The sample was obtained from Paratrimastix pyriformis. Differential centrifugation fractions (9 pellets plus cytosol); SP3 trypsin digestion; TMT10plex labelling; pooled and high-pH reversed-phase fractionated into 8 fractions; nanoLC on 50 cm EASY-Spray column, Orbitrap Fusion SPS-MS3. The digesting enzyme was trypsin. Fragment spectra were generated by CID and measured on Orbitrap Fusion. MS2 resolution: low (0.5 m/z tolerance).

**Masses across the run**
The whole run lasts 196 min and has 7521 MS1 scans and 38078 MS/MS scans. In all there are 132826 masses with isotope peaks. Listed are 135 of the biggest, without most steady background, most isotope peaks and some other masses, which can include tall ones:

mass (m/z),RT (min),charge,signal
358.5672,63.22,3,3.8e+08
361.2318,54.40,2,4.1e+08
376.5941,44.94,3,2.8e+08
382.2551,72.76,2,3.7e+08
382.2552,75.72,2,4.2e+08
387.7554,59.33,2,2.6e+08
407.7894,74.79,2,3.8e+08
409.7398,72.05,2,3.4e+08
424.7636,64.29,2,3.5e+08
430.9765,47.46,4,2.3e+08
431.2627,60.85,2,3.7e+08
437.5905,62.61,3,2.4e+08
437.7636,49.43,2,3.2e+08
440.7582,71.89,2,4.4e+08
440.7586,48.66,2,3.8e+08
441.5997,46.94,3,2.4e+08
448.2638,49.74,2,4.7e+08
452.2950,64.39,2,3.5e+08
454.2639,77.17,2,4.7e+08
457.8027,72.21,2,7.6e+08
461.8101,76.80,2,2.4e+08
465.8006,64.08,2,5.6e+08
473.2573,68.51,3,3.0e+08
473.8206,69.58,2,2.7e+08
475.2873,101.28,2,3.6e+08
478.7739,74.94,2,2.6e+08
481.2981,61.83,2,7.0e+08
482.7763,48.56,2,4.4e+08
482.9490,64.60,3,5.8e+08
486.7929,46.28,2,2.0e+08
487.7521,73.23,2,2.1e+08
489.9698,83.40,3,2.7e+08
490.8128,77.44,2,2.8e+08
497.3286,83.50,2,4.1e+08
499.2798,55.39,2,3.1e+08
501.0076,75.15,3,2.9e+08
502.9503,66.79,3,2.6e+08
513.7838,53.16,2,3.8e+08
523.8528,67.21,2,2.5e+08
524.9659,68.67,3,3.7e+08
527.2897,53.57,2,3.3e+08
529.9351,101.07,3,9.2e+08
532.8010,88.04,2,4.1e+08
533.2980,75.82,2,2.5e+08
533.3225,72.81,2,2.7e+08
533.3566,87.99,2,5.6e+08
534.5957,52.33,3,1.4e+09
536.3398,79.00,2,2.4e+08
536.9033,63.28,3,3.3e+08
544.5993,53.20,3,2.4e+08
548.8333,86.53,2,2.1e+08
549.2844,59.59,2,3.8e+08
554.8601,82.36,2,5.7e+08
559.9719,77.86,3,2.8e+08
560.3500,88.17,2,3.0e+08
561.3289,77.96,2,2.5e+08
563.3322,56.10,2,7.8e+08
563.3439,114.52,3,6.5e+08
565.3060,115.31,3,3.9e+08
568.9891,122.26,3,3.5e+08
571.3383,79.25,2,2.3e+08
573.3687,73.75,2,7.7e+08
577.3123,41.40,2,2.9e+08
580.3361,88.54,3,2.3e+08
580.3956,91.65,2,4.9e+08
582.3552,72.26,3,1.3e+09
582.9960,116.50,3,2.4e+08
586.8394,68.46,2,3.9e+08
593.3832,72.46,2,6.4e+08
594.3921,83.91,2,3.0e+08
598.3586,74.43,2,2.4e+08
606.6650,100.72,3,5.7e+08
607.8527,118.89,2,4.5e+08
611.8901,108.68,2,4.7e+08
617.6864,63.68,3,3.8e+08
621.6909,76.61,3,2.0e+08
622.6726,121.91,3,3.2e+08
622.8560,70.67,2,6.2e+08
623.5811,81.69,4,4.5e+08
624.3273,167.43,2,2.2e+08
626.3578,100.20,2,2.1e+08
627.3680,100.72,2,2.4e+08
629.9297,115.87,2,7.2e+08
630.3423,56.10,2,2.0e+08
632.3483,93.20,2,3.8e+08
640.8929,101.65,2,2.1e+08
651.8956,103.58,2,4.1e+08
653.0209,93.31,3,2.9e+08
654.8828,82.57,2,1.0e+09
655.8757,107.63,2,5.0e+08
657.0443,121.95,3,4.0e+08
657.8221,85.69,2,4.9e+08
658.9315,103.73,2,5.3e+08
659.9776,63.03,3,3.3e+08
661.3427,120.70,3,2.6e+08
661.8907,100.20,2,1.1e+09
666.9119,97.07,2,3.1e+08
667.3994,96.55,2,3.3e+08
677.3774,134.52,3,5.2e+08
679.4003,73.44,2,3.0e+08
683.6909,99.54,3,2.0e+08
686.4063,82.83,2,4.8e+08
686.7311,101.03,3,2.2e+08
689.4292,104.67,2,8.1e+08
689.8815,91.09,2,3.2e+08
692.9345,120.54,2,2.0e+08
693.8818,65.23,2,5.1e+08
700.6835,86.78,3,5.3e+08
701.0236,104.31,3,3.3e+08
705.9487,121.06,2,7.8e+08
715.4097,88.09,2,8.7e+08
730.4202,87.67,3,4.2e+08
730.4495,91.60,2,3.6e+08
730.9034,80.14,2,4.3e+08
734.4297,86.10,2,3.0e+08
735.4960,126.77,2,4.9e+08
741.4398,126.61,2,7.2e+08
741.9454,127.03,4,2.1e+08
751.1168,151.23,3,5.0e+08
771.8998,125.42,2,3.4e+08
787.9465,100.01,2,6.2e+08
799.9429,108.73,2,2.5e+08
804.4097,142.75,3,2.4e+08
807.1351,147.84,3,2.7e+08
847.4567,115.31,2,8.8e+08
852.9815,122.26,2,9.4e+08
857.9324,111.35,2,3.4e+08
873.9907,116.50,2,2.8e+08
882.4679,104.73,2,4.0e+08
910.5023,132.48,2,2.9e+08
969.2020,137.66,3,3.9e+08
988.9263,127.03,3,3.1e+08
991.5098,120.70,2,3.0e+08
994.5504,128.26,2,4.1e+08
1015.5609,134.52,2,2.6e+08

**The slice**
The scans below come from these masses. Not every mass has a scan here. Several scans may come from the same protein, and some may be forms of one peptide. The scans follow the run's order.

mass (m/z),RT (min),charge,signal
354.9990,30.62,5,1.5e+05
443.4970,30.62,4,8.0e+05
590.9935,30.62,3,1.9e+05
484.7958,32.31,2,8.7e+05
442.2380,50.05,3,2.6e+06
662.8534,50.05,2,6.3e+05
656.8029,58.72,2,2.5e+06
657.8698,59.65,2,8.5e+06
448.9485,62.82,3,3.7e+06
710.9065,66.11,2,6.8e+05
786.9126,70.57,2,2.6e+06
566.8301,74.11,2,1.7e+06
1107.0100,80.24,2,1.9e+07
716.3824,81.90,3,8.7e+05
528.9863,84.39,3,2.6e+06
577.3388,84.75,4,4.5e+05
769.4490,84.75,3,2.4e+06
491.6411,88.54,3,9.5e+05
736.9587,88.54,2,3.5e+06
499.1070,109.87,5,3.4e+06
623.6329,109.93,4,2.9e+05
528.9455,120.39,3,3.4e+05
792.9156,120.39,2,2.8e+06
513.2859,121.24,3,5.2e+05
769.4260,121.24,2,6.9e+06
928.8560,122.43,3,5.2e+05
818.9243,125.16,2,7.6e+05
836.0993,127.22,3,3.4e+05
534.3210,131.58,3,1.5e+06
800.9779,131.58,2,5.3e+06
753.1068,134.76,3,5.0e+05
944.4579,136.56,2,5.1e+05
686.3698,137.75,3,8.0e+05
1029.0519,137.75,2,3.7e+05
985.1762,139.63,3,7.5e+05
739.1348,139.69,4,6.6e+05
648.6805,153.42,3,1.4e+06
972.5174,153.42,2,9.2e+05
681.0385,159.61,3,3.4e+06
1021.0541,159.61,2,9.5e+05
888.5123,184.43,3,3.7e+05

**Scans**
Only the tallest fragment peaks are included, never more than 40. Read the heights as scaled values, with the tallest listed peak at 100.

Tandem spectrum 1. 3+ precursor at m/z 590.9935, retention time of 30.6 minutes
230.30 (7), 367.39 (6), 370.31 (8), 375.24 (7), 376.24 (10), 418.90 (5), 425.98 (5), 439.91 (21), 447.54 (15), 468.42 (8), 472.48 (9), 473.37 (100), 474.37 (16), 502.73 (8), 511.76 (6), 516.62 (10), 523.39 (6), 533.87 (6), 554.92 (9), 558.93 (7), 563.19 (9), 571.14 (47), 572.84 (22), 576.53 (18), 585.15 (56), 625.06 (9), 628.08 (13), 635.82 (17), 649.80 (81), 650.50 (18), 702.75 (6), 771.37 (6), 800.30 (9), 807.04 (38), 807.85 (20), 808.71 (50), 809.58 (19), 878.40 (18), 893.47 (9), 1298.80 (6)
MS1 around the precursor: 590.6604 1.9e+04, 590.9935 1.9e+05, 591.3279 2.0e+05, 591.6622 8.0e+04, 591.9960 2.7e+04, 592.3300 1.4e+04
Possible identities:
* [+229.1629]-HRPEEGPHEPK[+229.1629]	very strong
Protein: ISWI chromatin-remodeling complex ATPase CHR17 (PAPYR_5612, A0ABQ8UHC0)
Fragment assignments: 376.24 -> y1 +K[+229.1629], 473.37 -> y2 +P, 370.31 -> y4²⁺ +HE, 418.90 -> y5²⁺ +P, 893.47 -> y6 +G, 447.54 -> y6²⁺, 511.76 -> y7²⁺ +E, 625.06 -> y9²⁺ +PE, 702.75 -> y10²⁺ +R, 367.39 -> b1 +[+229.1629]-H, 523.39 -> b2 +R, 375.24 -> b4²⁺ +PE, 878.40 -> b5 +E, 439.91 -> b5²⁺, 468.42 -> b6²⁺ +G, 516.62 -> b7²⁺ +P, 1298.80 -> b9 +HE, 649.80 -> b9²⁺, 502.73 -> y7-H2O²⁺, 576.53 -> y8²⁺ or b8-H2O²⁺, 474.37 -> y2 isotope

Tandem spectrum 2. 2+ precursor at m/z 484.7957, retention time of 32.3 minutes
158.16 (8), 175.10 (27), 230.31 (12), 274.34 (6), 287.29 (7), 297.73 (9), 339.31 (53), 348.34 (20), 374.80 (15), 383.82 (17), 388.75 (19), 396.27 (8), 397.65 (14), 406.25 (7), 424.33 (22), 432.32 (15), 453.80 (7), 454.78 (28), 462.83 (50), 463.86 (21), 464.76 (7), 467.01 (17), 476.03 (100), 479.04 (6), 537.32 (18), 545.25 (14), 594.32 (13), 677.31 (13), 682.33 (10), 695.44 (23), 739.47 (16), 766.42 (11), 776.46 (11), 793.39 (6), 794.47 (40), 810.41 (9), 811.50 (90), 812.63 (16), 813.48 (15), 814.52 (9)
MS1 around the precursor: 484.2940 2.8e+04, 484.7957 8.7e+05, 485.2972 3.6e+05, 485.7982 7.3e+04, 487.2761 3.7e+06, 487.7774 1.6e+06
Possible identities:
* [+229.1629]-GHLGTVR	very strong
Protein: POC1 centriolar protein A (PAPYR_7400, A0ABQ8UD82)
Fragment assignments: 175.10 -> y1 +R, 274.34 -> y2 +V, 432.32 -> y4 +GT, 545.25 -> y5 +L, 682.33 -> y6 +H, 287.29 -> b1 +[+229.1629]-G, 424.33 -> b2 +H, 537.32 -> b3 +L, 594.32 -> b4 +G, 695.44 -> b5 +T, 348.34 -> b5²⁺, 794.47 -> b6 +V, 158.16 -> y1-NH3, 406.25 -> b2-H2O, 677.31 -> b5-H2O, 776.46 -> b6-H2O, 396.27 -> a2, 476.03 -> p-H2O²⁺

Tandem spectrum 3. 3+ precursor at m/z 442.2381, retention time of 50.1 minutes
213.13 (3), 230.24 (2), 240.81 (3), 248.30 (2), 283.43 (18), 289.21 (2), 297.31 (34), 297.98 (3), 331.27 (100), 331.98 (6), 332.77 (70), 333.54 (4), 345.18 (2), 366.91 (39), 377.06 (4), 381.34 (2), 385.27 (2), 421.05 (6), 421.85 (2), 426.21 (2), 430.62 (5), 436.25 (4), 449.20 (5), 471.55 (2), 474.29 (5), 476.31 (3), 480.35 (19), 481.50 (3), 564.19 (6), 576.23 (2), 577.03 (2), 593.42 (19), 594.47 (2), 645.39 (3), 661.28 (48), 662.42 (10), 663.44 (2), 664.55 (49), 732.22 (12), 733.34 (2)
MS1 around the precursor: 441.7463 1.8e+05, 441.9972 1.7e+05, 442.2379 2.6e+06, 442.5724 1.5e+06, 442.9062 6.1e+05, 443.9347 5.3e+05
Possible identities:
* [+229.1629]-HLLAPDC[+57.0215]GGR	very strong
Protein: UPF0160 protein C27H6.8 (PAPYR_5828, A0ABQ8UJ46)
Fragment assignments: 289.21 -> y3 +GGR, 449.20 -> y4 +C[+57.0215], 564.19 -> y5 +D, 661.28 -> y6 +P, 331.27 -> y6²⁺, 732.22 -> y7 +A, 366.91 -> y7²⁺, 480.35 -> b2 +[+229.1629]-HL, 240.81 -> b2²⁺, 593.42 -> b3 +L, 297.31 -> b3²⁺, 664.55 -> b4 +A, 332.77 -> b4²⁺, 481.50 -> b2 isotope, 594.47 -> b3 isotope, 662.42 -> y6 isotope, 733.34 -> y7 isotope

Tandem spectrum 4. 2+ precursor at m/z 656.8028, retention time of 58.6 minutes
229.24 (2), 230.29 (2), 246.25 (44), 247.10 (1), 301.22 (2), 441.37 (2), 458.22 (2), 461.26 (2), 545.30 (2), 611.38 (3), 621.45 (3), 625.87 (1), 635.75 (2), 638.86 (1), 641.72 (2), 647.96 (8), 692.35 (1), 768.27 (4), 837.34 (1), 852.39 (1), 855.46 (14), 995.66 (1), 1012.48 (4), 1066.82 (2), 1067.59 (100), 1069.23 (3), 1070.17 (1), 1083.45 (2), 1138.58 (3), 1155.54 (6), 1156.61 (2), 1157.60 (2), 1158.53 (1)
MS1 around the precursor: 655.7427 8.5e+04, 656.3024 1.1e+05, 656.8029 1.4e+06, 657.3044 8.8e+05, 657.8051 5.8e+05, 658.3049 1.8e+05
Possible identities:
* [+229.1629]-AC[+57.0215]C[+57.0215]FSPDAR	very strong
Protein: POC1 centriolar protein A (PAPYR_7400, A0ABQ8UD82)
Fragment assignments: 246.25 -> y2 +AR, 1012.48 -> y8, 301.22 -> b1 +[+229.1629]-A, 621.45 -> b3 +C[+57.0215]C[+57.0215], 768.27 -> b4 +F, 855.46 -> b5 +S, 1067.59 -> b7 +PD, 1138.58 -> b8 +A, 229.24 -> y2-NH3, 441.37 -> y4-NH3, 647.96 -> p-H2O²⁺

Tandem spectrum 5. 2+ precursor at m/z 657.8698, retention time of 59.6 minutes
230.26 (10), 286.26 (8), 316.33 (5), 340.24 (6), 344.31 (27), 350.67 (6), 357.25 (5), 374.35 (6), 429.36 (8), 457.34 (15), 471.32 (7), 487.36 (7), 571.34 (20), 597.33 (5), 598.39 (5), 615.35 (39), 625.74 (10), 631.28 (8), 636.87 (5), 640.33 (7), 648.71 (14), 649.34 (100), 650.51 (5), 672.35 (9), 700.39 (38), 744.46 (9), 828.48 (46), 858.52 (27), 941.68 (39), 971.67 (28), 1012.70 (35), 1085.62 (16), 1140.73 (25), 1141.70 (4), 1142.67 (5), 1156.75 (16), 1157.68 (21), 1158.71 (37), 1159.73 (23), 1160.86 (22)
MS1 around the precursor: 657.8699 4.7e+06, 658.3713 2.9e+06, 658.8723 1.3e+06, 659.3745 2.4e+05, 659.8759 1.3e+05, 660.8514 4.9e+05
Possible identities:
* [+229.1629]-NLNEQLAQR	very strong
Protein: Prefoldin subunit 2 (PAPYR_923, A0ABQ8UT66)
Fragment assignments: 374.35 -> y3 +AQR, 487.36 -> y4 +L, 615.35 -> y5 +Q, 744.46 -> y6 +E, 858.52 -> y7 +N, 971.67 -> y8 +L, 344.31 -> b1 +[+229.1629]-N, 457.34 -> b2 +L, 571.34 -> b3 +N, 700.39 -> b4 +E, 828.48 -> b5 +Q, 941.68 -> b6 +L, 1012.70 -> b7 +A, 1140.73 -> b8 +Q, 286.26 -> y2-NH3, 357.25 -> y3-NH3, 597.33 -> y5-H2O, 316.33 -> a1, 429.36 -> a2, 649.34 -> p-H2O²⁺, 1141.70 -> b8 isotope

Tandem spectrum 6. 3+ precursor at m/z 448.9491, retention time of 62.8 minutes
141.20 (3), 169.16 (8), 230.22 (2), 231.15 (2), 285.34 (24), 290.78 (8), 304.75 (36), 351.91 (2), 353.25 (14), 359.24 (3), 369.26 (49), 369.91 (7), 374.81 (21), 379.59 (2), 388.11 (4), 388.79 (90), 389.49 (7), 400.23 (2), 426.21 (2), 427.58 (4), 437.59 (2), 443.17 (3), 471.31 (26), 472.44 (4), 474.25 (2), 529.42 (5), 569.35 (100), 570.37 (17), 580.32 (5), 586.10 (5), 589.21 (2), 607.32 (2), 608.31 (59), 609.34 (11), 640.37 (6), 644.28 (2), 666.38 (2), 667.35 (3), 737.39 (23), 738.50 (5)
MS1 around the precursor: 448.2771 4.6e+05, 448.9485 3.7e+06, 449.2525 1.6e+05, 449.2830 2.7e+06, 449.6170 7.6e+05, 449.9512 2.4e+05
Possible identities:
* [+229.1629]-VAAHPAPIAIR	very strong
Protein: ISWI chromatin-remodeling complex ATPase CHR17 (PAPYR_5612, A0ABQ8UHC0)
Fragment assignments: 359.24 -> y3 +AIR, 569.35 -> y5 +PI, 285.34 -> y5²⁺, 640.37 -> y6 +A, 737.39 -> y7 +P, 369.26 -> y7²⁺, 400.23 -> b2 +[+229.1629]-VA, 471.31 -> b3 +A, 608.31 -> b4 +H, 304.75 -> b4²⁺, 353.25 -> b5²⁺ +P, 388.79 -> b6²⁺ +A, 529.42 -> b9²⁺ +PIA, 580.32 -> a4, 570.37 -> y5 isotope, 609.34 -> b4 isotope, 738.50 -> y7 isotope

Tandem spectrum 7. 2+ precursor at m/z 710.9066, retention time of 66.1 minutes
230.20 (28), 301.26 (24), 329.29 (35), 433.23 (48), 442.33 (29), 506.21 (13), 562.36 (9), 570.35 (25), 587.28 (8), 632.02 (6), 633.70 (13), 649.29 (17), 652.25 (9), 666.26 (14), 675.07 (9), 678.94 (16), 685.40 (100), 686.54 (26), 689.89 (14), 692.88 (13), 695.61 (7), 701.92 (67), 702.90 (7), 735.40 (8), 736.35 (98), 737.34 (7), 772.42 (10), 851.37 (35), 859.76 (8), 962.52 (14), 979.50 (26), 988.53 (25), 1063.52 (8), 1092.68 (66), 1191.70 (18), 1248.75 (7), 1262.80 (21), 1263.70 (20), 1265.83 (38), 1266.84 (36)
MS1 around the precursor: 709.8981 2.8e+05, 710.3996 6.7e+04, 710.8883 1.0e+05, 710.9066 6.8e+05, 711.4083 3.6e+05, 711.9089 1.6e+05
Possible identities:
* [+229.1629]-VLQDSSEGK[+229.1629]	very strong
Protein: ISWI chromatin-remodeling complex ATPase CHR17 (PAPYR_5612, A0ABQ8UHC0)
Fragment assignments: 433.23 -> y2 +GK[+229.1629], 562.36 -> y3 +E, 649.29 -> y4 +S, 736.35 -> y5 +S, 851.37 -> y6 +D, 979.50 -> y7 +Q, 1092.68 -> y8 +L, 329.29 -> b1 +[+229.1629]-V, 442.33 -> b2 +L, 570.35 -> b3 +Q, 685.40 -> b4 +D, 772.42 -> b5 +S, 988.53 -> b7 +SE, 962.52 -> y7-NH3, 301.26 -> a1, 701.92 -> p-H2O²⁺, 686.54 -> b4 isotope, 737.34 -> y5 isotope

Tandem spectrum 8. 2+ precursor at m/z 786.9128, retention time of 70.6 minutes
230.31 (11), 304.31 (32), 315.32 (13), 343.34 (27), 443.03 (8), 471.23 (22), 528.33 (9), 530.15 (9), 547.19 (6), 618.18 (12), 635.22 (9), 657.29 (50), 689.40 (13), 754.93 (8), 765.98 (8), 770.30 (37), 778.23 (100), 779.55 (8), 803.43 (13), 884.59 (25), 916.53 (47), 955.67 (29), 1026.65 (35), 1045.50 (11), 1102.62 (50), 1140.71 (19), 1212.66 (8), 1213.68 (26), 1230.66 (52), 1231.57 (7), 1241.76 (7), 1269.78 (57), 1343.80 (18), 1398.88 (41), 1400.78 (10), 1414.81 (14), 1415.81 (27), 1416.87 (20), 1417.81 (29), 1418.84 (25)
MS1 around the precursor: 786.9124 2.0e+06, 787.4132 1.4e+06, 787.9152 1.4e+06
Possible identities:
* [+229.1629]-LQGELNAANEER	very strong
Protein: ISWI chromatin-remodeling complex ATPase CHR17 (PAPYR_5612, A0ABQ8UHC0)
Fragment assignments: 304.31 -> y2 +ER, 547.19 -> y4 +NE, 618.18 -> y5 +A, 689.40 -> y6 +A, 803.43 -> y7 +N, 916.53 -> y8 +L, 1045.50 -> y9 +E, 1102.62 -> y10 +G, 1230.66 -> y11 +Q, 343.34 -> b1 +[+229.1629]-L, 471.23 -> b2 +Q, 528.33 -> b3 +G, 657.29 -> b4 +E, 884.59 -> b6 +LN, 955.67 -> b7 +A, 1026.65 -> b8 +A, 1140.71 -> b9 +N, 1269.78 -> b10 +E, 1398.88 -> b11 +E, 1212.66 -> y11-H2O, 1213.68 -> y11-NH3, 315.32 -> a1, 1241.76 -> a10, 778.23 -> p-H2O²⁺, 1231.57 -> y11 isotope

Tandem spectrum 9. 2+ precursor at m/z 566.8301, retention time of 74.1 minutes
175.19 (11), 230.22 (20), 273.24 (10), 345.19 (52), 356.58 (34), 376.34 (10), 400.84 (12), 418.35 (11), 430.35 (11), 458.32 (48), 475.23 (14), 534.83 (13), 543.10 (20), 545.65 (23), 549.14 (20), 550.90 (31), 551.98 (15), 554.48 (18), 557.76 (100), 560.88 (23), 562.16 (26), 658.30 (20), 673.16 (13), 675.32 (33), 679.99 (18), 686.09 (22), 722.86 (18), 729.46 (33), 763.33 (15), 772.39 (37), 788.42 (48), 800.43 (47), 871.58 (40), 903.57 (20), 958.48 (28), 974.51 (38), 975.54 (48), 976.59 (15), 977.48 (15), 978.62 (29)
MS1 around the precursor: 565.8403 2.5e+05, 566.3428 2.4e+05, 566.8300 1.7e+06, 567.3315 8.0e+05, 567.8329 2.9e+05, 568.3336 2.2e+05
Possible identities:
* [+229.1629]-DLISAAASR	very strong
Protein: Glycosyl hydrolase family 25 protein (PAPYR_2424, A0ABQ8UQC9)
Fragment assignments: 175.19 -> y1 +R, 475.23 -> y5, 562.16 -> y6 +S, 675.32 -> y7 +I, 788.42 -> y8 +L, 345.19 -> b1 +[+229.1629]-D, 458.32 -> b2 +L, 729.46 -> b5 +ISA, 800.43 -> b6 +A, 871.58 -> b7 +A, 958.48 -> b8 +S, 430.35 -> a2, 658.30 -> b4 or y7-NH3, 557.76 -> p-H2O²⁺

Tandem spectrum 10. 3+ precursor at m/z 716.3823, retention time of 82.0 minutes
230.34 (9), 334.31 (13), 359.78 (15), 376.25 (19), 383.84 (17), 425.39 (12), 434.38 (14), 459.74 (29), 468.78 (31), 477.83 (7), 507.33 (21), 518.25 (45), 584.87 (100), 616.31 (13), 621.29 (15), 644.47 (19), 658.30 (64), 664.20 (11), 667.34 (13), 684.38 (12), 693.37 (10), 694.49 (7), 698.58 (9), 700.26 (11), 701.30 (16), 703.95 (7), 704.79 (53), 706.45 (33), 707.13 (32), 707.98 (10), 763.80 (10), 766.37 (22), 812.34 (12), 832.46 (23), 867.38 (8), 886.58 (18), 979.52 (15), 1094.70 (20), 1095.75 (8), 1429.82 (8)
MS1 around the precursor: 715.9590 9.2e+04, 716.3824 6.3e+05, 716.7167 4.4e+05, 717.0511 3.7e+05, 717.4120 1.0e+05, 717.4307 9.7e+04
Possible identities:
* [+229.1629]-GHTAAVTSVDFNPNMK[+229.1629]	very strong
Protein: POC1 centriolar protein A (PAPYR_7400, A0ABQ8UD82)
Fragment assignments: 376.25 -> y1 +K[+229.1629], 507.33 -> y2 +M, 621.29 -> y3 +N, 359.78 -> y4²⁺ +P, 832.46 -> y5 +N, 979.52 -> y6 +F, 1094.70 -> y7 +D, 667.34 -> b5, 334.31 -> b5²⁺, 766.37 -> b6 +V, 383.84 -> b6²⁺, 867.38 -> b7 +T, 434.38 -> b7²⁺, 477.83 -> b8²⁺ +S, 584.87 -> b10²⁺ +VD, 658.30 -> b11²⁺ +F, 1429.82 -> b12 +N, 763.80 -> b13²⁺ +P, 886.58 -> b15²⁺ +NM, 701.30 -> y4-NH3, 425.39 -> b7-H2O²⁺, 468.78 -> b8-H2O²⁺, 518.25 -> b9-H2O²⁺, 706.45 -> b12-H2O²⁺, 1095.75 -> y7 isotope

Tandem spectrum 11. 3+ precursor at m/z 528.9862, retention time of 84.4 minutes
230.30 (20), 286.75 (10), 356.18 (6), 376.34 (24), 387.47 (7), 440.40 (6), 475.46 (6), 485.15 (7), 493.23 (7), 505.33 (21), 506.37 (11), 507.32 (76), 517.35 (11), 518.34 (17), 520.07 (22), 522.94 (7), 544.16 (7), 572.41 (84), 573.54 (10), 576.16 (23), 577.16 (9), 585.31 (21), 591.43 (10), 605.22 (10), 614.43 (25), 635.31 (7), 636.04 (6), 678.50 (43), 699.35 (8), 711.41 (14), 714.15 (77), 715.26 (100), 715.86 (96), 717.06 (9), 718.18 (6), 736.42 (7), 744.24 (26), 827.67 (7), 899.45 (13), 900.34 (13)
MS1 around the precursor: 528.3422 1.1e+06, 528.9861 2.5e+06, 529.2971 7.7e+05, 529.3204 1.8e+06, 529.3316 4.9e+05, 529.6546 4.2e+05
Possible identities:
* [+229.1629]-WC[+57.0215]PALRPVK[+229.1629]	very strong
Protein: ISWI chromatin-remodeling complex ATPase CHR17 (PAPYR_5612, A0ABQ8UHC0)
Fragment assignments: 376.34 -> y1 +K[+229.1629], 475.46 -> y2 +V, 572.41 -> y3 +P, 286.75 -> y3²⁺, 505.33 -> y7²⁺, 585.31 -> y8²⁺ +C[+57.0215], 576.16 -> b2 +[+229.1629]-WC[+57.0215], 744.24 -> b4 +PA, 507.32 -> b6²⁺ +LR, 605.22 -> b8²⁺ +PV, 711.41 -> y4-NH3, 573.54 -> y3 isotope, 577.16 -> b2 isotope

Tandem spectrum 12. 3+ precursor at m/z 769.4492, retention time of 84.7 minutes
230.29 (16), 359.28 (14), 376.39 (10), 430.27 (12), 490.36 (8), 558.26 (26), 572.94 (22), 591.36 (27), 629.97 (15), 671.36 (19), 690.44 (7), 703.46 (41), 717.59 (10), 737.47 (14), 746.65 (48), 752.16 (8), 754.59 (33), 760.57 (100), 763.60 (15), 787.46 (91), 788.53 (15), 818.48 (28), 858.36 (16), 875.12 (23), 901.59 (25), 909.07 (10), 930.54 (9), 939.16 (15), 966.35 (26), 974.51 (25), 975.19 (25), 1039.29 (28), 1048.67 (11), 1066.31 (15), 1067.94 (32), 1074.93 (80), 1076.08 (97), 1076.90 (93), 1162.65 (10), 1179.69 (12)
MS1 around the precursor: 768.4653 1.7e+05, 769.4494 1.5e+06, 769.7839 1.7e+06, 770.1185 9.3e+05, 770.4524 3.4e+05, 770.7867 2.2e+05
Possible identities:
* [+229.1629]-EAQITEFNK[+229.1629]PVTNK[+229.1629]	very strong
Protein: ISWI chromatin-remodeling complex ATPase CHR17 (PAPYR_5612, A0ABQ8UHC0)
Fragment assignments: 376.39 -> y1 +K[+229.1629], 490.36 -> y2 +N, 591.36 -> y3 +T, 690.44 -> y4 +V, 787.46 -> y5 +P, 629.97 -> y7²⁺ +NK[+229.1629], 703.46 -> y8²⁺ +F, 818.48 -> y10²⁺ +TE, 875.12 -> y11²⁺ +I, 939.16 -> y12²⁺ +Q, 974.51 -> y13²⁺ +A, 359.28 -> b1 +[+229.1629]-E, 430.27 -> b2 +A, 558.26 -> b3 +Q, 671.36 -> b4 +I, 901.59 -> b6 +TE, 1048.67 -> b7 +F, 1162.65 -> b8 +N, 760.57 -> b9²⁺ +K[+229.1629], 858.36 -> b11²⁺ +PV, 909.07 -> b12²⁺ +T, 752.16 -> b9-NH3²⁺, 572.94 -> b8-H2O²⁺ or y6²⁺, 930.54 -> y12-NH3²⁺ or y12-H2O²⁺, 763.60 -> p-H2O³⁺, 788.53 -> y5 isotope

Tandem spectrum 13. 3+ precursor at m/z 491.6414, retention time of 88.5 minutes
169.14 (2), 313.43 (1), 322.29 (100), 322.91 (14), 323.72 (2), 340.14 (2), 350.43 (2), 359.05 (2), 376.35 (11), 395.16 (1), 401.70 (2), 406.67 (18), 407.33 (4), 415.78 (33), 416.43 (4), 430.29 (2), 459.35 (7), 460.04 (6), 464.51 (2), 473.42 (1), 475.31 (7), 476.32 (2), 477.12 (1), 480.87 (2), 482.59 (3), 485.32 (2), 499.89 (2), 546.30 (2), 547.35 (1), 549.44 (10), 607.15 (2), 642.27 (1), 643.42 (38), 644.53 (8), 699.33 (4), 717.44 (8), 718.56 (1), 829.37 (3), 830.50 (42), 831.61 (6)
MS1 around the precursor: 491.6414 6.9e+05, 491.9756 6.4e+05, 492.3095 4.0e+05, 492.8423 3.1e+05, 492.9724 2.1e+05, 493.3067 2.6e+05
Possible identities:
* [+229.1629]-TVGETIPAVK[+229.1629]	very strong
Protein: Prefoldin subunit 2 (PAPYR_923, A0ABQ8UT66)
Fragment assignments: 376.35 -> y1 +K[+229.1629], 475.31 -> y2 +V, 546.30 -> y3 +A, 643.42 -> y4 +P, 322.29 -> y4²⁺, 430.29 -> b2 +[+229.1629]-TV, 717.44 -> b5 +GET, 830.50 -> b6 +I, 415.78 -> b6²⁺, 464.51 -> b7²⁺ +P, 499.89 -> b8²⁺ +A, 549.44 -> b9²⁺ +V, 699.33 -> b5-H2O, 350.43 -> b5-H2O²⁺, 406.67 -> b6-H2O²⁺, 459.35 -> a3, 476.32 -> y2 isotope, 644.53 -> y4 isotope, 718.56 -> b5 isotope, 831.61 -> b6 isotope

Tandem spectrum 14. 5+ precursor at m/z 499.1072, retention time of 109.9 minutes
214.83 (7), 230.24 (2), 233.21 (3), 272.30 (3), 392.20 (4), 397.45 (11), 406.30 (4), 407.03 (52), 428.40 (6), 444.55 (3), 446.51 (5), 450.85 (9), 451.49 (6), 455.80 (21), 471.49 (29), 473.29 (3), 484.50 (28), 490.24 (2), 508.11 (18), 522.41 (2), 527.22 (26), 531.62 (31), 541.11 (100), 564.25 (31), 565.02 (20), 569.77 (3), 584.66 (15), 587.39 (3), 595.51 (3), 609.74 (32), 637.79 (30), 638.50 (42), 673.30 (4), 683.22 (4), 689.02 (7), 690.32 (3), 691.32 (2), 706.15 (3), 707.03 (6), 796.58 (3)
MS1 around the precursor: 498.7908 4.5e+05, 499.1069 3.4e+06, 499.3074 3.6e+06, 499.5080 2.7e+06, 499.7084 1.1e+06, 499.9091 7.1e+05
Possible identities:
* [+229.1629]-ILK[+229.1629]PGIHFINPIFDRPR	very strong
Protein: Band 7 domain-containing protein (PAPYR_3000, A0ABQ8UQP2)
Fragment assignments: 214.83 -> y3²⁺ +RPR, 690.32 -> y5 +FD, 450.85 -> y7²⁺ +PI, 508.11 -> y8²⁺ +N, 564.25 -> y9²⁺ +I, 637.79 -> y10²⁺ +F, 471.49 -> y11³⁺ +H, 484.50 -> b5²⁺, 541.11 -> b6²⁺ +I, 609.74 -> b7²⁺ +H, 531.62 -> b10³⁺ +FIN, 455.80 -> b4²⁺ or b8³⁺, 691.32 -> y5 isotope

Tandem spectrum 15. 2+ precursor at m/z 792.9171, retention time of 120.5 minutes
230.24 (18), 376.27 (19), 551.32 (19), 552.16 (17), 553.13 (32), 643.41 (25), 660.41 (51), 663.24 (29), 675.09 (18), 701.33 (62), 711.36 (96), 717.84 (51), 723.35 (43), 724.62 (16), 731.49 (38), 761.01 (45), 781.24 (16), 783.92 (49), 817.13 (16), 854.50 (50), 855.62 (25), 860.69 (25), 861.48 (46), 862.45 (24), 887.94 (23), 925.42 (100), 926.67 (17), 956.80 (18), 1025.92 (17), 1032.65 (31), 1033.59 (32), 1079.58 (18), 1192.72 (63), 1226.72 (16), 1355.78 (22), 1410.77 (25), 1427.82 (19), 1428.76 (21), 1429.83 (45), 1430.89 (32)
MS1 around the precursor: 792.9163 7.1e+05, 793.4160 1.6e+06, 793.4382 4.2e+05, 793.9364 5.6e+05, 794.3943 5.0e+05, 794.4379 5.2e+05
Possible identities:
* [+229.1629]-YC[+57.0215]GLMAPGFLAR	very strong
Protein: Ubiquitin hydrolase (PAPYR_2143, A0ABQ8UTZ8)
Fragment assignments: 660.41 -> y6, 731.49 -> y7 +A, 1032.65 -> y10 +GLM, 1192.72 -> y11 +C[+57.0215], 553.13 -> b2 +[+229.1629]-YC[+57.0215], 723.35 -> b4 +GL, 854.50 -> b5 +M, 925.42 -> b6 +A, 1079.58 -> b8 +PG, 1226.72 -> b9 +F, 1410.77 -> b11 +LA, 643.41 -> y6-NH3, 783.92 -> p-H2O²⁺, 855.62 -> b5 isotope

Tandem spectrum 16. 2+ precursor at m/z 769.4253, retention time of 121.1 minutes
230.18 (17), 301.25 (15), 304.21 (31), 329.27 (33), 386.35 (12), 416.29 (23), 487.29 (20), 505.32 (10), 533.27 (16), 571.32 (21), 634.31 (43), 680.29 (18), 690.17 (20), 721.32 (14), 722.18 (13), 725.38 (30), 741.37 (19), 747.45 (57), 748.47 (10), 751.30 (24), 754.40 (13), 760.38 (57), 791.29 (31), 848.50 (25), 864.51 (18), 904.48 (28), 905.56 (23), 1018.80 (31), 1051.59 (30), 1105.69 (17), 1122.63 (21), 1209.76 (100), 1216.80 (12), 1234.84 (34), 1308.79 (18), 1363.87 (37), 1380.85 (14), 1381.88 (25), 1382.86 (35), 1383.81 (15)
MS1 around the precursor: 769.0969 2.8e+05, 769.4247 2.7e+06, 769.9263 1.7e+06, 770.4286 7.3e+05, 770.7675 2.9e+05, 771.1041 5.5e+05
Possible identities:
* [+229.1629]-VSAFLTGLSEER	very strong
Protein: Ubiquitin hydrolase (PAPYR_2143, A0ABQ8UTZ8)
Fragment assignments: 304.21 -> y2 +ER, 791.29 -> y7, 904.48 -> y8 +L, 1051.59 -> y9 +F, 1122.63 -> y10 +A, 1209.76 -> y11 +S, 329.27 -> b1 +[+229.1629]-V, 416.29 -> b2 +S, 487.29 -> b3 +A, 634.31 -> b4 +F, 747.45 -> b5 +L, 848.50 -> b6 +T, 905.56 -> b7 +G, 1018.80 -> b8 +L, 1105.69 -> b9 +S, 1234.84 -> b10 +E, 1363.87 -> b11 +E, 1216.80 -> b10-H2O, 301.25 -> a1, 760.38 -> p-H2O²⁺, 748.47 -> b5 isotope

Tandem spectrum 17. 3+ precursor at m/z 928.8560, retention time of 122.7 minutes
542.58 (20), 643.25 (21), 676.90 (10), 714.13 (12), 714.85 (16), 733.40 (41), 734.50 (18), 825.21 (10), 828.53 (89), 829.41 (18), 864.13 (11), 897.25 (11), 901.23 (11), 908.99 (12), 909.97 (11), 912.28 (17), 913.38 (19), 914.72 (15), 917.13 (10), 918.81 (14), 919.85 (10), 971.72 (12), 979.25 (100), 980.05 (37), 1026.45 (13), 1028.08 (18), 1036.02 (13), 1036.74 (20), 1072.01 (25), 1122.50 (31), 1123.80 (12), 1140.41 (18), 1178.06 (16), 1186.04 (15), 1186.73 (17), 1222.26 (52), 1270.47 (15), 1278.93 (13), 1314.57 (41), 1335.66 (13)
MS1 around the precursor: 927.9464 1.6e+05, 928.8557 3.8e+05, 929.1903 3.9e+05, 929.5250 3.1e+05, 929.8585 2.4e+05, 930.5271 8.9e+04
Possible identities:
* [+229.1629]-LAQTANPPNPLSPAFFRPPPPVAR	strong
Protein: POC1 centriolar protein A (PAPYR_7400, A0ABQ8UD82)
Fragment assignments: 733.40 -> y7, 1036.74 -> y9 +FR, 825.21 -> y15²⁺, 979.25 -> y18²⁺ +PPN, 1036.02 -> y19²⁺ +N, 1072.01 -> y20²⁺ +A, 1122.50 -> y21²⁺ +T, 542.58 -> b3 +[+229.1629]-LAQ, 828.53 -> b6 +TAN, 1123.80 -> b19²⁺, 1270.47 -> b22²⁺ +PPV, 734.50 -> y7 isotope, 829.41 -> b6 isotope

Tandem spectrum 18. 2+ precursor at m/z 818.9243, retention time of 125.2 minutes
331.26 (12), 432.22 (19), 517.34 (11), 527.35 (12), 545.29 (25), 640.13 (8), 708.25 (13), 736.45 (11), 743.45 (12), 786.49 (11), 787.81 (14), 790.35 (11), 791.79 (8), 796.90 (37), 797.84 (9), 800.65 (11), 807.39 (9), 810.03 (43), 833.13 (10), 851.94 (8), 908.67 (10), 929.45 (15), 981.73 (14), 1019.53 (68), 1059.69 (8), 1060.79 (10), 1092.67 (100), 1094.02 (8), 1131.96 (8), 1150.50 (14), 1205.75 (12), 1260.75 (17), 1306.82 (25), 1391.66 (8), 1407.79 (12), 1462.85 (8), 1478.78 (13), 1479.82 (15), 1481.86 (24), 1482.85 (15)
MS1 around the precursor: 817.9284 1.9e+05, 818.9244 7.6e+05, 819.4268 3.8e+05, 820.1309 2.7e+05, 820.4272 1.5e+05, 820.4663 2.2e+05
Possible identities:
* [+229.1629]-TTLPTWMAEMAR	very strong
Protein: ISWI chromatin-remodeling complex ATPase CHR17 (PAPYR_5612, A0ABQ8UHC0)
Fragment assignments: 708.25 -> y6, 1092.67 -> y9 +PTW, 1205.75 -> y10 +L, 1306.82 -> y11 +T, 331.26 -> b1 +[+229.1629]-T, 432.22 -> b2 +T, 545.29 -> b3 +L, 743.45 -> b5 +PT, 929.45 -> b6 +W, 1060.79 -> b7 +M, 1260.75 -> b9 +AE, 1391.66 -> b10 +M, 1462.85 -> b11 +A, 527.35 -> b3-H2O, 517.34 -> a3, 810.03 -> p-H2O²⁺

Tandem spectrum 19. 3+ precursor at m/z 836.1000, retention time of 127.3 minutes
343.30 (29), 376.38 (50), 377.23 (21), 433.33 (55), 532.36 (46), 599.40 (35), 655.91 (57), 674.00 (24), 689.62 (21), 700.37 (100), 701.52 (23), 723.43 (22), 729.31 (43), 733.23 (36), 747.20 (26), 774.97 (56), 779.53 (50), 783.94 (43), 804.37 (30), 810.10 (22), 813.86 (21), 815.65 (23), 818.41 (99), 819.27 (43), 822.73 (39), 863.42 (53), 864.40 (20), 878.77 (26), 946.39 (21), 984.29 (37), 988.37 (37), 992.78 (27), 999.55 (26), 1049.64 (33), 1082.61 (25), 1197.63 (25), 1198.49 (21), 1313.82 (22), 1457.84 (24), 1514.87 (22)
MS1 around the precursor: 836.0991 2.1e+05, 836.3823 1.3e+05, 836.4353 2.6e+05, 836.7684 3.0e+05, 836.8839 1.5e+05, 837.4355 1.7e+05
Possible identities:
* [+229.1629]-ANALTPADVDLM[+15.9949]WGNC[+57.0215]VGK[+229.1629]	very strong
Protein: Ubiquitin hydrolase (PAPYR_2143, A0ABQ8UTZ8)
Fragment assignments: 376.38 -> y1 +K[+229.1629], 433.33 -> y2 +G, 532.36 -> y3 +V, 863.42 -> y6 +GNC[+57.0215], 1049.64 -> y7 +W, 700.37 -> b5, 1082.61 -> b9, 1197.63 -> b10 +D, 1457.84 -> b12 +LM[+15.9949], 729.31 -> b12²⁺, 822.73 -> b13²⁺ +W, 988.37 -> b16²⁺ +GNC[+57.0215], 779.53 -> b6-H2O, 599.40 -> b4 or b10²⁺, 701.52 -> b5 isotope, 864.40 -> y6 isotope, 1198.49 -> b10 isotope

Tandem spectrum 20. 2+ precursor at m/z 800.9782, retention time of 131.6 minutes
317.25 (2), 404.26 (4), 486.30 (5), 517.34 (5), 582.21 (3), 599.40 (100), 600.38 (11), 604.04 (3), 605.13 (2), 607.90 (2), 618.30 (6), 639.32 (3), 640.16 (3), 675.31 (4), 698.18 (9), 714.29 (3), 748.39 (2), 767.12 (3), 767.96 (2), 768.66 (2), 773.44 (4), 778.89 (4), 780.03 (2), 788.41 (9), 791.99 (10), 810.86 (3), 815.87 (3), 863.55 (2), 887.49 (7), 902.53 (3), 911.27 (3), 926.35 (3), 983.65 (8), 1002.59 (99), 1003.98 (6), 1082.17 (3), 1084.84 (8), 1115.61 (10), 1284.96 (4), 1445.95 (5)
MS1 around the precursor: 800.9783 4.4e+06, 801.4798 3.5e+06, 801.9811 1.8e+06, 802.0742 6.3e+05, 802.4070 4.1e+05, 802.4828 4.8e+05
Possible identities:
* [+229.1629]-SSLTGLVDLPTLR	very strong
Protein: Ubiquitin hydrolase (PAPYR_2143, A0ABQ8UTZ8)
Fragment assignments: 486.30 -> y4, 599.40 -> y5 +L, 714.29 -> y6 +D, 983.65 -> y9 +GLV, 317.25 -> b1 +[+229.1629]-S, 404.26 -> b2 +S, 517.34 -> b3 +L, 618.30 -> b4 +T, 675.31 -> b5 +G, 788.41 -> b6 +L, 887.49 -> b7 +V, 1002.59 -> b8 +D, 1115.61 -> b9 +L, 791.99 -> p-H2O²⁺

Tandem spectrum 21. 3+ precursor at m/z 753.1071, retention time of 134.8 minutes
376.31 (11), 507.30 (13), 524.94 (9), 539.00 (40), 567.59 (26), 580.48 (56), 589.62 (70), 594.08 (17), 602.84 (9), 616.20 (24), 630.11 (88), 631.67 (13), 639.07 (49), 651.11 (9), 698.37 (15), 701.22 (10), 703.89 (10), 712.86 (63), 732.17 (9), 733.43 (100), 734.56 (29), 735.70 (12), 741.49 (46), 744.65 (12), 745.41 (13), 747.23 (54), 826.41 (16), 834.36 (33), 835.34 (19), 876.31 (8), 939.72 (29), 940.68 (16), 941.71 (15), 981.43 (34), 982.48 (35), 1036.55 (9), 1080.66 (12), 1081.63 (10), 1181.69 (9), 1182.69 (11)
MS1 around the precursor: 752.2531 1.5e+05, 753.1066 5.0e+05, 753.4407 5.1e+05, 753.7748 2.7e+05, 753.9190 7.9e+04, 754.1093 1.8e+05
Possible identities:
* [+229.1629]-ELLIQLHTVFTPEMK[+229.1629]	very strong
Protein: Ubiquitin hydrolase (PAPYR_2143, A0ABQ8UTZ8)
Fragment assignments: 376.31 -> y1 +K[+229.1629], 507.30 -> y2 +M, 733.43 -> y4 +PE, 834.36 -> y5 +T, 981.43 -> y6 +F, 1080.66 -> y7 +V, 1181.69 -> y8 +T, 698.37 -> b4, 826.41 -> b5 +Q, 539.00 -> b7²⁺ +LH, 589.62 -> b8²⁺ +T, 639.07 -> b9²⁺ +V, 712.86 -> b10²⁺ +F, 876.31 -> b13²⁺ +TPE, 580.48 -> b8-H2O²⁺, 747.23 -> p-H2O³⁺, 734.56 -> y4 isotope, 835.34 -> y5 isotope, 1081.63 -> y7 isotope

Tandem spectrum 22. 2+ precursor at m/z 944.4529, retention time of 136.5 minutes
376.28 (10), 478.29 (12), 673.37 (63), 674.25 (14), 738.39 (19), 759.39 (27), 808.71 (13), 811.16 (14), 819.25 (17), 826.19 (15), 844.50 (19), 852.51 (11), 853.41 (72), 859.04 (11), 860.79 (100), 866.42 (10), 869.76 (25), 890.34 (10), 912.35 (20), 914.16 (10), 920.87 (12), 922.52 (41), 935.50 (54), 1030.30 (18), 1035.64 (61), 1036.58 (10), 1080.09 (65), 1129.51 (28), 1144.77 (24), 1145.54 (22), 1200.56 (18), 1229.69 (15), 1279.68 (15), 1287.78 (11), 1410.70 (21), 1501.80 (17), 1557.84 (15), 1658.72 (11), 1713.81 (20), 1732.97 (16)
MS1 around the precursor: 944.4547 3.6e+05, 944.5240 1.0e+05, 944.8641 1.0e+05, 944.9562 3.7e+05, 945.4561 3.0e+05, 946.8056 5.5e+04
Possible identities:
* [+229.1629]-TFMEDFEASLTPDR	very strong
Protein: Ubiquitin hydrolase (PAPYR_2143, A0ABQ8UTZ8)
Fragment assignments: 759.39 -> y7, 1035.64 -> y9 +FE, 1279.68 -> y11 +ED, 1410.70 -> y12 +M, 1557.84 -> y13 +F, 478.29 -> b2 +[+229.1629]-TF, 738.39 -> b4 +ME, 853.41 -> b5 +D, 1129.51 -> b7 +FE, 1200.56 -> b8 +A, 1501.80 -> b11 +SLT, 1713.81 -> b13 +PD, 935.50 -> p-H2O²⁺, 1036.58 -> y9 isotope

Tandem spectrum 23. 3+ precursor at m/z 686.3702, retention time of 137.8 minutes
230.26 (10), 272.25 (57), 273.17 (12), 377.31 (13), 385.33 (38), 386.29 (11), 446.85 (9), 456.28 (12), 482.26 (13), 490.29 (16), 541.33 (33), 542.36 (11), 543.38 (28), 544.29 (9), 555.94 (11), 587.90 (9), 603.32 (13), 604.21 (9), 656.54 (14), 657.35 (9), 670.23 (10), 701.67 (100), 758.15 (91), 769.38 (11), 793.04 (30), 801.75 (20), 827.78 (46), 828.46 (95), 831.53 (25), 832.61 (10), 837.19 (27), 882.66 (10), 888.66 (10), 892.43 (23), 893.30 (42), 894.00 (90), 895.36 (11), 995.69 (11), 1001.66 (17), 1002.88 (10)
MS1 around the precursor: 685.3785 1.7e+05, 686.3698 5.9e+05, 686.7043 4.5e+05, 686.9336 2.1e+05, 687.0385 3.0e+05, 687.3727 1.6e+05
Possible identities:
* [+229.1629]-ATDYLVAM[+15.9949]QYLSALPR	very strong
Protein: Band 7 domain-containing protein (PAPYR_3000, A0ABQ8UQP2)
Fragment assignments: 272.25 -> y2 +PR, 385.33 -> y3 +L, 456.28 -> y4 +A, 543.38 -> y5 +S, 656.54 -> y6 +L, 828.46 -> y14²⁺, 892.43 -> b6, 555.94 -> b8²⁺ +AM[+15.9949], 701.67 -> b10²⁺ +QY, 758.15 -> b11²⁺ +L, 801.75 -> b12²⁺ +S, 837.19 -> b13²⁺ +A, 893.30 -> b14²⁺ +L, 386.29 -> y3 isotope, 544.29 -> y5 isotope

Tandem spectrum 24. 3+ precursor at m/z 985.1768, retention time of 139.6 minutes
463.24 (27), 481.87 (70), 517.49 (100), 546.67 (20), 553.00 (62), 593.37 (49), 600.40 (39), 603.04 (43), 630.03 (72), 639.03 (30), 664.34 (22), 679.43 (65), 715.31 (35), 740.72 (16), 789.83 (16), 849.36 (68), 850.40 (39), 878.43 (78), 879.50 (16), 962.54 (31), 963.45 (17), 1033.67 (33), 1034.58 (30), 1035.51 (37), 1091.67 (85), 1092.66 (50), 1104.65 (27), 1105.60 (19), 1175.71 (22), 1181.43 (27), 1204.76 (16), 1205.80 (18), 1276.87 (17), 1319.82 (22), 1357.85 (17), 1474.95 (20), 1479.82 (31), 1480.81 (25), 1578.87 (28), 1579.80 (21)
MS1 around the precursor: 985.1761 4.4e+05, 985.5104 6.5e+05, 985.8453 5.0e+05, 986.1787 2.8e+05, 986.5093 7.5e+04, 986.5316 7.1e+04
Possible identities:
* [+229.1629]-TFDAGQIAAATVVC[+57.0215]DIGGVYDHSK[+229.1629]	very strong
Protein: UPF0160 protein C27H6.8 (PAPYR_5828, A0ABQ8UJ46)
Fragment assignments: 463.24 -> y2 +SK[+229.1629], 600.40 -> y3 +H, 715.31 -> y4 +D, 878.43 -> y5 +Y, 1091.67 -> y8 +GGV, 546.67 -> y8²⁺, 1204.76 -> y9 +I, 603.04 -> y9²⁺, 1319.82 -> y10 +D, 1479.82 -> y11 +C[+57.0215], 740.72 -> y11²⁺, 1578.87 -> y12 +V, 789.83 -> y12²⁺, 1181.43 -> y21²⁺, 593.37 -> b3 +[+229.1629]-TFD, 664.34 -> b4 +A, 849.36 -> b6 +GQ, 962.54 -> b7 +I, 1033.67 -> b8 +A, 1104.65 -> b9 +A, 553.00 -> b9²⁺, 1175.71 -> b10 +A, 1276.87 -> b11 +T, 639.03 -> b11²⁺, 1474.95 -> b13 +VV, 1357.85 -> b12-H2O, 679.43 -> b12-H2O²⁺, 850.40 -> b6 isotope, 879.50 -> y5 isotope, 963.45 -> b7 isotope, 1092.66 -> y8 isotope, 1105.60 -> b9 isotope, 1480.81 -> y11 isotope, 1579.80 -> y12 isotope

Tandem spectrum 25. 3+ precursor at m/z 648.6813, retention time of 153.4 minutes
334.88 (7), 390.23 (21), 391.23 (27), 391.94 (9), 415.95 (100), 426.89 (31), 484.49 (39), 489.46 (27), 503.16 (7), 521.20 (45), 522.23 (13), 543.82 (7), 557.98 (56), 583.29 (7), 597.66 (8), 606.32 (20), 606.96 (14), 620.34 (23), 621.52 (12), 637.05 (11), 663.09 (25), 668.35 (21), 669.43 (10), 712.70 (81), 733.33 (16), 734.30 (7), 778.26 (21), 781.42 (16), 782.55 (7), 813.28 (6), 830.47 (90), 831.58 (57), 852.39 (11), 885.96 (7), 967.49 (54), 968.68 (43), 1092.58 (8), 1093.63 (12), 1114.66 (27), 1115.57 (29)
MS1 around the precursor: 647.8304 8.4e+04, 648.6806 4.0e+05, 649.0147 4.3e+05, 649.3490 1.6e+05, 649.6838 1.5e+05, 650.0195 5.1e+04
Possible identities:
* [+229.1629]-FYQLADFPLVMNTR	very strong
Protein: Ubiquitin hydrolase (PAPYR_2143, A0ABQ8UTZ8)
Fragment assignments: 390.23 -> y3 +NTR, 521.20 -> y4 +M, 620.34 -> y5 +V, 733.33 -> y6 +L, 830.47 -> y7 +P, 415.95 -> y7²⁺, 489.46 -> y8²⁺ +F, 1092.58 -> y9 +D, 668.35 -> b3 +[+229.1629]-FYQ, 334.88 -> b3²⁺, 781.42 -> b4 +L, 391.23 -> b4²⁺, 852.39 -> b5 +A, 426.89 -> b5²⁺, 967.49 -> b6 +D, 484.49 -> b6²⁺, 1114.66 -> b7 +F, 557.98 -> b7²⁺, 606.32 -> b8²⁺ +P, 663.09 -> b9²⁺ +L, 712.70 -> b10²⁺ +V, 778.26 -> b11²⁺ +M, 885.96 -> b13²⁺ +NT, 503.16 -> y4-H2O, 522.23 -> y4 isotope, 621.52 -> y5 isotope, 669.43 -> b3 isotope, 734.30 -> y6 isotope, 782.55 -> b4 isotope, 831.58 -> y7 isotope, 968.68 -> b6 isotope

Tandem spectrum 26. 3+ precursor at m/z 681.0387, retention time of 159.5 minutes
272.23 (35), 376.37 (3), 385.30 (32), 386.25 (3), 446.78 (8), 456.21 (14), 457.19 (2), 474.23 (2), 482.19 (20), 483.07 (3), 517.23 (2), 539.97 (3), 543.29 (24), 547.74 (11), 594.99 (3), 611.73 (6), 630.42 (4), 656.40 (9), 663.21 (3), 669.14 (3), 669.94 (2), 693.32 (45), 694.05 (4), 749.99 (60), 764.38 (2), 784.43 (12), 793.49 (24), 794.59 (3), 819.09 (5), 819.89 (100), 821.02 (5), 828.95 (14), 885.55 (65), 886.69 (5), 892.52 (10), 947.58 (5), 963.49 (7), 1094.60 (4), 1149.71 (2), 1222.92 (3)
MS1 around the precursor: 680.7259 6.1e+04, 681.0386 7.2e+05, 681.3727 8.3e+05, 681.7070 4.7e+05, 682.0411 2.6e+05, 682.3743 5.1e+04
Against scan 23, this peptide measures about 15.99 Da lighter. Recurring here: scan 23's b6, y2, y3, y4, y5 and y6. Shifted by that mass, divided by the ion's charge: scan 23's b8²⁺ to 547.74, b10²⁺ to 693.32, b11²⁺ to 749.99, b13²⁺ to 828.95, b14²⁺ to 885.55.
Possible identities:
* [+229.1629]-ATDYLVAMQYLSALPR	very strong
Protein: Band 7 domain-containing protein (PAPYR_3000, A0ABQ8UQP2)
Fragment assignments: 272.23 -> y2 +PR, 385.30 -> y3 +L, 456.21 -> y4 +A, 543.29 -> y5 +S, 656.40 -> y6 +L, 947.58 -> y8 +QY, 474.23 -> y8²⁺, 539.97 -> y9²⁺ +M, 1149.71 -> y10 +A, 517.23 -> b3 +[+229.1629]-ATD, 793.49 -> b5 +YL, 892.52 -> b6 +V, 963.49 -> b7 +A, 482.19 -> b7²⁺, 1094.60 -> b8 +M, 547.74 -> b8²⁺, 693.32 -> b10²⁺ +QY, 749.99 -> b11²⁺ +L, 828.95 -> b13²⁺ +SA, 885.55 -> b14²⁺ +L, 784.43 -> b12-H2O²⁺, 386.25 -> y3 isotope, 457.19 -> y4 isotope, 794.59 -> b5 isotope

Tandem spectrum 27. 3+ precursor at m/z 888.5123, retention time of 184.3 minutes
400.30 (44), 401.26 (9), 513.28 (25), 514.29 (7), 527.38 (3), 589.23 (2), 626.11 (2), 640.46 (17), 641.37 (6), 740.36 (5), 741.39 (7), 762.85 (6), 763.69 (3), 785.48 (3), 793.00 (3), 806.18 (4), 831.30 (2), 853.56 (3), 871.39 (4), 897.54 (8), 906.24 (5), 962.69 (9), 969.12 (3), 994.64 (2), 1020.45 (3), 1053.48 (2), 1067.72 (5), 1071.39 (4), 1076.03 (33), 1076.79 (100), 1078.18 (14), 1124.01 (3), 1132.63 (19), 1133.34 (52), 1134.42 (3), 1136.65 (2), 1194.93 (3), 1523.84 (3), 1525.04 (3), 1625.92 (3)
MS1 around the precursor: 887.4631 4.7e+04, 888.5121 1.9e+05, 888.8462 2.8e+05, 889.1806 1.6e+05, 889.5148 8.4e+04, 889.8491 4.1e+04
Possible identities:
* [+229.1629]-AILLPQETVDDVSSLLNILPQR	very strong
Protein: Band 7 domain-containing protein (PAPYR_3000, A0ABQ8UQP2)
Fragment assignments: 400.30 -> y3 +PQR, 513.28 -> y4 +L, 740.36 -> y6 +NI, 853.56 -> y7 +L, 527.38 -> b3 +[+229.1629]-AIL, 640.46 -> b4 +L, 994.64 -> b7 +PQE, 1523.84 -> b12, 806.18 -> b13²⁺ +S, 906.24 -> b15²⁺ +SL, 962.69 -> b16²⁺ +L, 1076.03 -> b18²⁺ +NI, 1132.63 -> b19²⁺ +L, 401.26 -> y3 isotope, 514.29 -> y4 isotope, 641.37 -> b4 isotope

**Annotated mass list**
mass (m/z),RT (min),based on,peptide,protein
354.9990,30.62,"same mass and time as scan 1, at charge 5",[+229.1629]-HRPEEGPHEPK[+229.1629],ISWI chromatin-remodeling complex ATPase CHR17 (A0ABQ8UHC0)
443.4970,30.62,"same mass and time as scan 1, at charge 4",[+229.1629]-HRPEEGPHEPK[+229.1629],ISWI chromatin-remodeling complex ATPase CHR17 (A0ABQ8UHC0)
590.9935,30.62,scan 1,[+229.1629]-HRPEEGPHEPK[+229.1629],ISWI chromatin-remodeling complex ATPase CHR17 (A0ABQ8UHC0)
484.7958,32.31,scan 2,[+229.1629]-GHLGTVR,POC1 centriolar protein A (A0ABQ8UD82)
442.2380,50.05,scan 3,[+229.1629]-HLLAPDC[+57.0215]GGR,UPF0160 protein C27H6.8 (A0ABQ8UJ46)
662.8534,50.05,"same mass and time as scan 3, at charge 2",[+229.1629]-HLLAPDC[+57.0215]GGR,UPF0160 protein C27H6.8 (A0ABQ8UJ46)
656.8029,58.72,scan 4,[+229.1629]-AC[+57.0215]C[+57.0215]FSPDAR,POC1 centriolar protein A (A0ABQ8UD82)
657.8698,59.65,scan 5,[+229.1629]-NLNEQLAQR,Prefoldin subunit 2 (A0ABQ8UT66)
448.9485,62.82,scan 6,[+229.1629]-VAAHPAPIAIR,ISWI chromatin-remodeling complex ATPase CHR17 (A0ABQ8UHC0)
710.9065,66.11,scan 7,[+229.1629]-VLQDSSEGK[+229.1629],ISWI chromatin-remodeling complex ATPase CHR17 (A0ABQ8UHC0)
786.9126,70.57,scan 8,[+229.1629]-LQGELNAANEER,ISWI chromatin-remodeling complex ATPase CHR17 (A0ABQ8UHC0)
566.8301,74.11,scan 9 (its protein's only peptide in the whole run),[+229.1629]-DLISAAASR,Glycosyl hydrolase family 25 protein (A0ABQ8UQC9) (rests on one peptide)
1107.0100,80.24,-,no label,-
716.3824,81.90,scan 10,[+229.1629]-GHTAAVTSVDFNPNMK[+229.1629],POC1 centriolar protein A (A0ABQ8UD82)
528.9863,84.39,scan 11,[+229.1629]-WC[+57.0215]PALRPVK[+229.1629],ISWI chromatin-remodeling complex ATPase CHR17 (A0ABQ8UHC0)
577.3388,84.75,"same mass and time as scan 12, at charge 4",[+229.1629]-EAQITEFNK[+229.1629]PVTNK[+229.1629],ISWI chromatin-remodeling complex ATPase CHR17 (A0ABQ8UHC0)
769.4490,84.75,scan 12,[+229.1629]-EAQITEFNK[+229.1629]PVTNK[+229.1629],ISWI chromatin-remodeling complex ATPase CHR17 (A0ABQ8UHC0)
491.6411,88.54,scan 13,[+229.1629]-TVGETIPAVK[+229.1629],Prefoldin subunit 2 (A0ABQ8UT66)
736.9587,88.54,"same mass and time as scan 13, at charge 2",[+229.1629]-TVGETIPAVK[+229.1629],Prefoldin subunit 2 (A0ABQ8UT66)
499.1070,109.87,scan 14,[+229.1629]-ILK[+229.1629]PGIHFINPIFDRPR,Band 7 domain-containing protein (A0ABQ8UQP2)
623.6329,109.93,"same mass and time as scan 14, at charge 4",[+229.1629]-ILK[+229.1629]PGIHFINPIFDRPR,Band 7 domain-containing protein (A0ABQ8UQP2)
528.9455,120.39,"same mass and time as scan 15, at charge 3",[+229.1629]-YC[+57.0215]GLMAPGFLAR,Ubiquitin hydrolase (A0ABQ8UTZ8)
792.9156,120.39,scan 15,[+229.1629]-YC[+57.0215]GLMAPGFLAR,Ubiquitin hydrolase (A0ABQ8UTZ8)
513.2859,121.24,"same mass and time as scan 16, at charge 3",[+229.1629]-VSAFLTGLSEER,Ubiquitin hydrolase (A0ABQ8UTZ8)
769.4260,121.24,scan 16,[+229.1629]-VSAFLTGLSEER,Ubiquitin hydrolase (A0ABQ8UTZ8)
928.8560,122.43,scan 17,[+229.1629]-LAQTANPPNPLSPAFFRPPPPVAR,POC1 centriolar protein A (A0ABQ8UD82)
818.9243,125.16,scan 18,[+229.1629]-TTLPTWMAEMAR,ISWI chromatin-remodeling complex ATPase CHR17 (A0ABQ8UHC0)
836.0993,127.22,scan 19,[+229.1629]-ANALTPADVDLM[+15.9949]WGNC[+57.0215]VGK[+229.1629],Ubiquitin hydrolase (A0ABQ8UTZ8)
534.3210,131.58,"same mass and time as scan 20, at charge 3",[+229.1629]-SSLTGLVDLPTLR,Ubiquitin hydrolase (A0ABQ8UTZ8)
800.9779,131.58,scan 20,[+229.1629]-SSLTGLVDLPTLR,Ubiquitin hydrolase (A0ABQ8UTZ8)
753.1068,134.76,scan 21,[+229.1629]-ELLIQLHTVFTPEMK[+229.1629],Ubiquitin hydrolase (A0ABQ8UTZ8)
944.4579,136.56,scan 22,[+229.1629]-TFMEDFEASLTPDR,Ubiquitin hydrolase (A0ABQ8UTZ8)
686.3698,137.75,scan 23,[+229.1629]-ATDYLVAM[+15.9949]QYLSALPR,Band 7 domain-containing protein (A0ABQ8UQP2)
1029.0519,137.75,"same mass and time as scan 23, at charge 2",[+229.1629]-ATDYLVAM[+15.9949]QYLSALPR,Band 7 domain-containing protein (A0ABQ8UQP2)
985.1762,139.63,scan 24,[+229.1629]-TFDAGQIAAATVVC[+57.0215]DIGGVYDHSK[+229.1629],UPF0160 protein C27H6.8 (A0ABQ8UJ46)
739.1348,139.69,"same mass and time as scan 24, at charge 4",[+229.1629]-TFDAGQIAAATVVC[+57.0215]DIGGVYDHSK[+229.1629],UPF0160 protein C27H6.8 (A0ABQ8UJ46)
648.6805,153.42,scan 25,[+229.1629]-FYQLADFPLVMNTR,Ubiquitin hydrolase (A0ABQ8UTZ8)
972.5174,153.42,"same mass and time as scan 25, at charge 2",[+229.1629]-FYQLADFPLVMNTR,Ubiquitin hydrolase (A0ABQ8UTZ8)
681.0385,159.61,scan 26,[+229.1629]-ATDYLVAMQYLSALPR,Band 7 domain-containing protein (A0ABQ8UQP2)
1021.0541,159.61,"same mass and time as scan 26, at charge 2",[+229.1629]-ATDYLVAMQYLSALPR,Band 7 domain-containing protein (A0ABQ8UQP2)
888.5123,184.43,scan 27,[+229.1629]-AILLPQETVDDVSSLLNILPQR,Band 7 domain-containing protein (A0ABQ8UQP2)

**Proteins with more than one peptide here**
- Scans 1, 6, 7, 8, 11, 12 and 18: 7 peptides of ISWI chromatin-remodeling complex ATPase CHR17 (PAPYR_5612, A0ABQ8UHC0). These scans cover residues 49-57, 236-256, 524-537, 941-951, 1299-1309 and 1430-1441 of its 1592 residues.
- Scans 2, 4, 10 and 17: 4 peptides of POC1 centriolar protein A (PAPYR_7400, A0ABQ8UD82). These scans cover residues 16-31, 100-106, 149-157 and 350-373 of its 484 residues.
- Scans 3 and 24: 2 peptides of UPF0160 protein C27H6.8 (PAPYR_5828, A0ABQ8UJ46). These scans cover residues 40-63 and 218-227 of its 338 residues.
- Scans 5 and 13: 2 peptides of Prefoldin subunit 2 (PAPYR_923, A0ABQ8UT66). These scans cover residues 62-71 and 83-91 of its 126 residues.
- Scans 14, 23, 26 and 27: 3 peptides of Band 7 domain-containing protein (PAPYR_3000, A0ABQ8UQP2). These scans cover residues 69-85, 306-321 and 331-352 of its 353 residues.
- Scans 15, 16, 19, 20, 21, 22 and 25: 7 peptides of Ubiquitin hydrolase (PAPYR_2143, A0ABQ8UTZ8). These scans cover residues 139-151, 211-222, 231-242, 372-390, 783-797, 848-861 and 880-893 of its 1074 residues.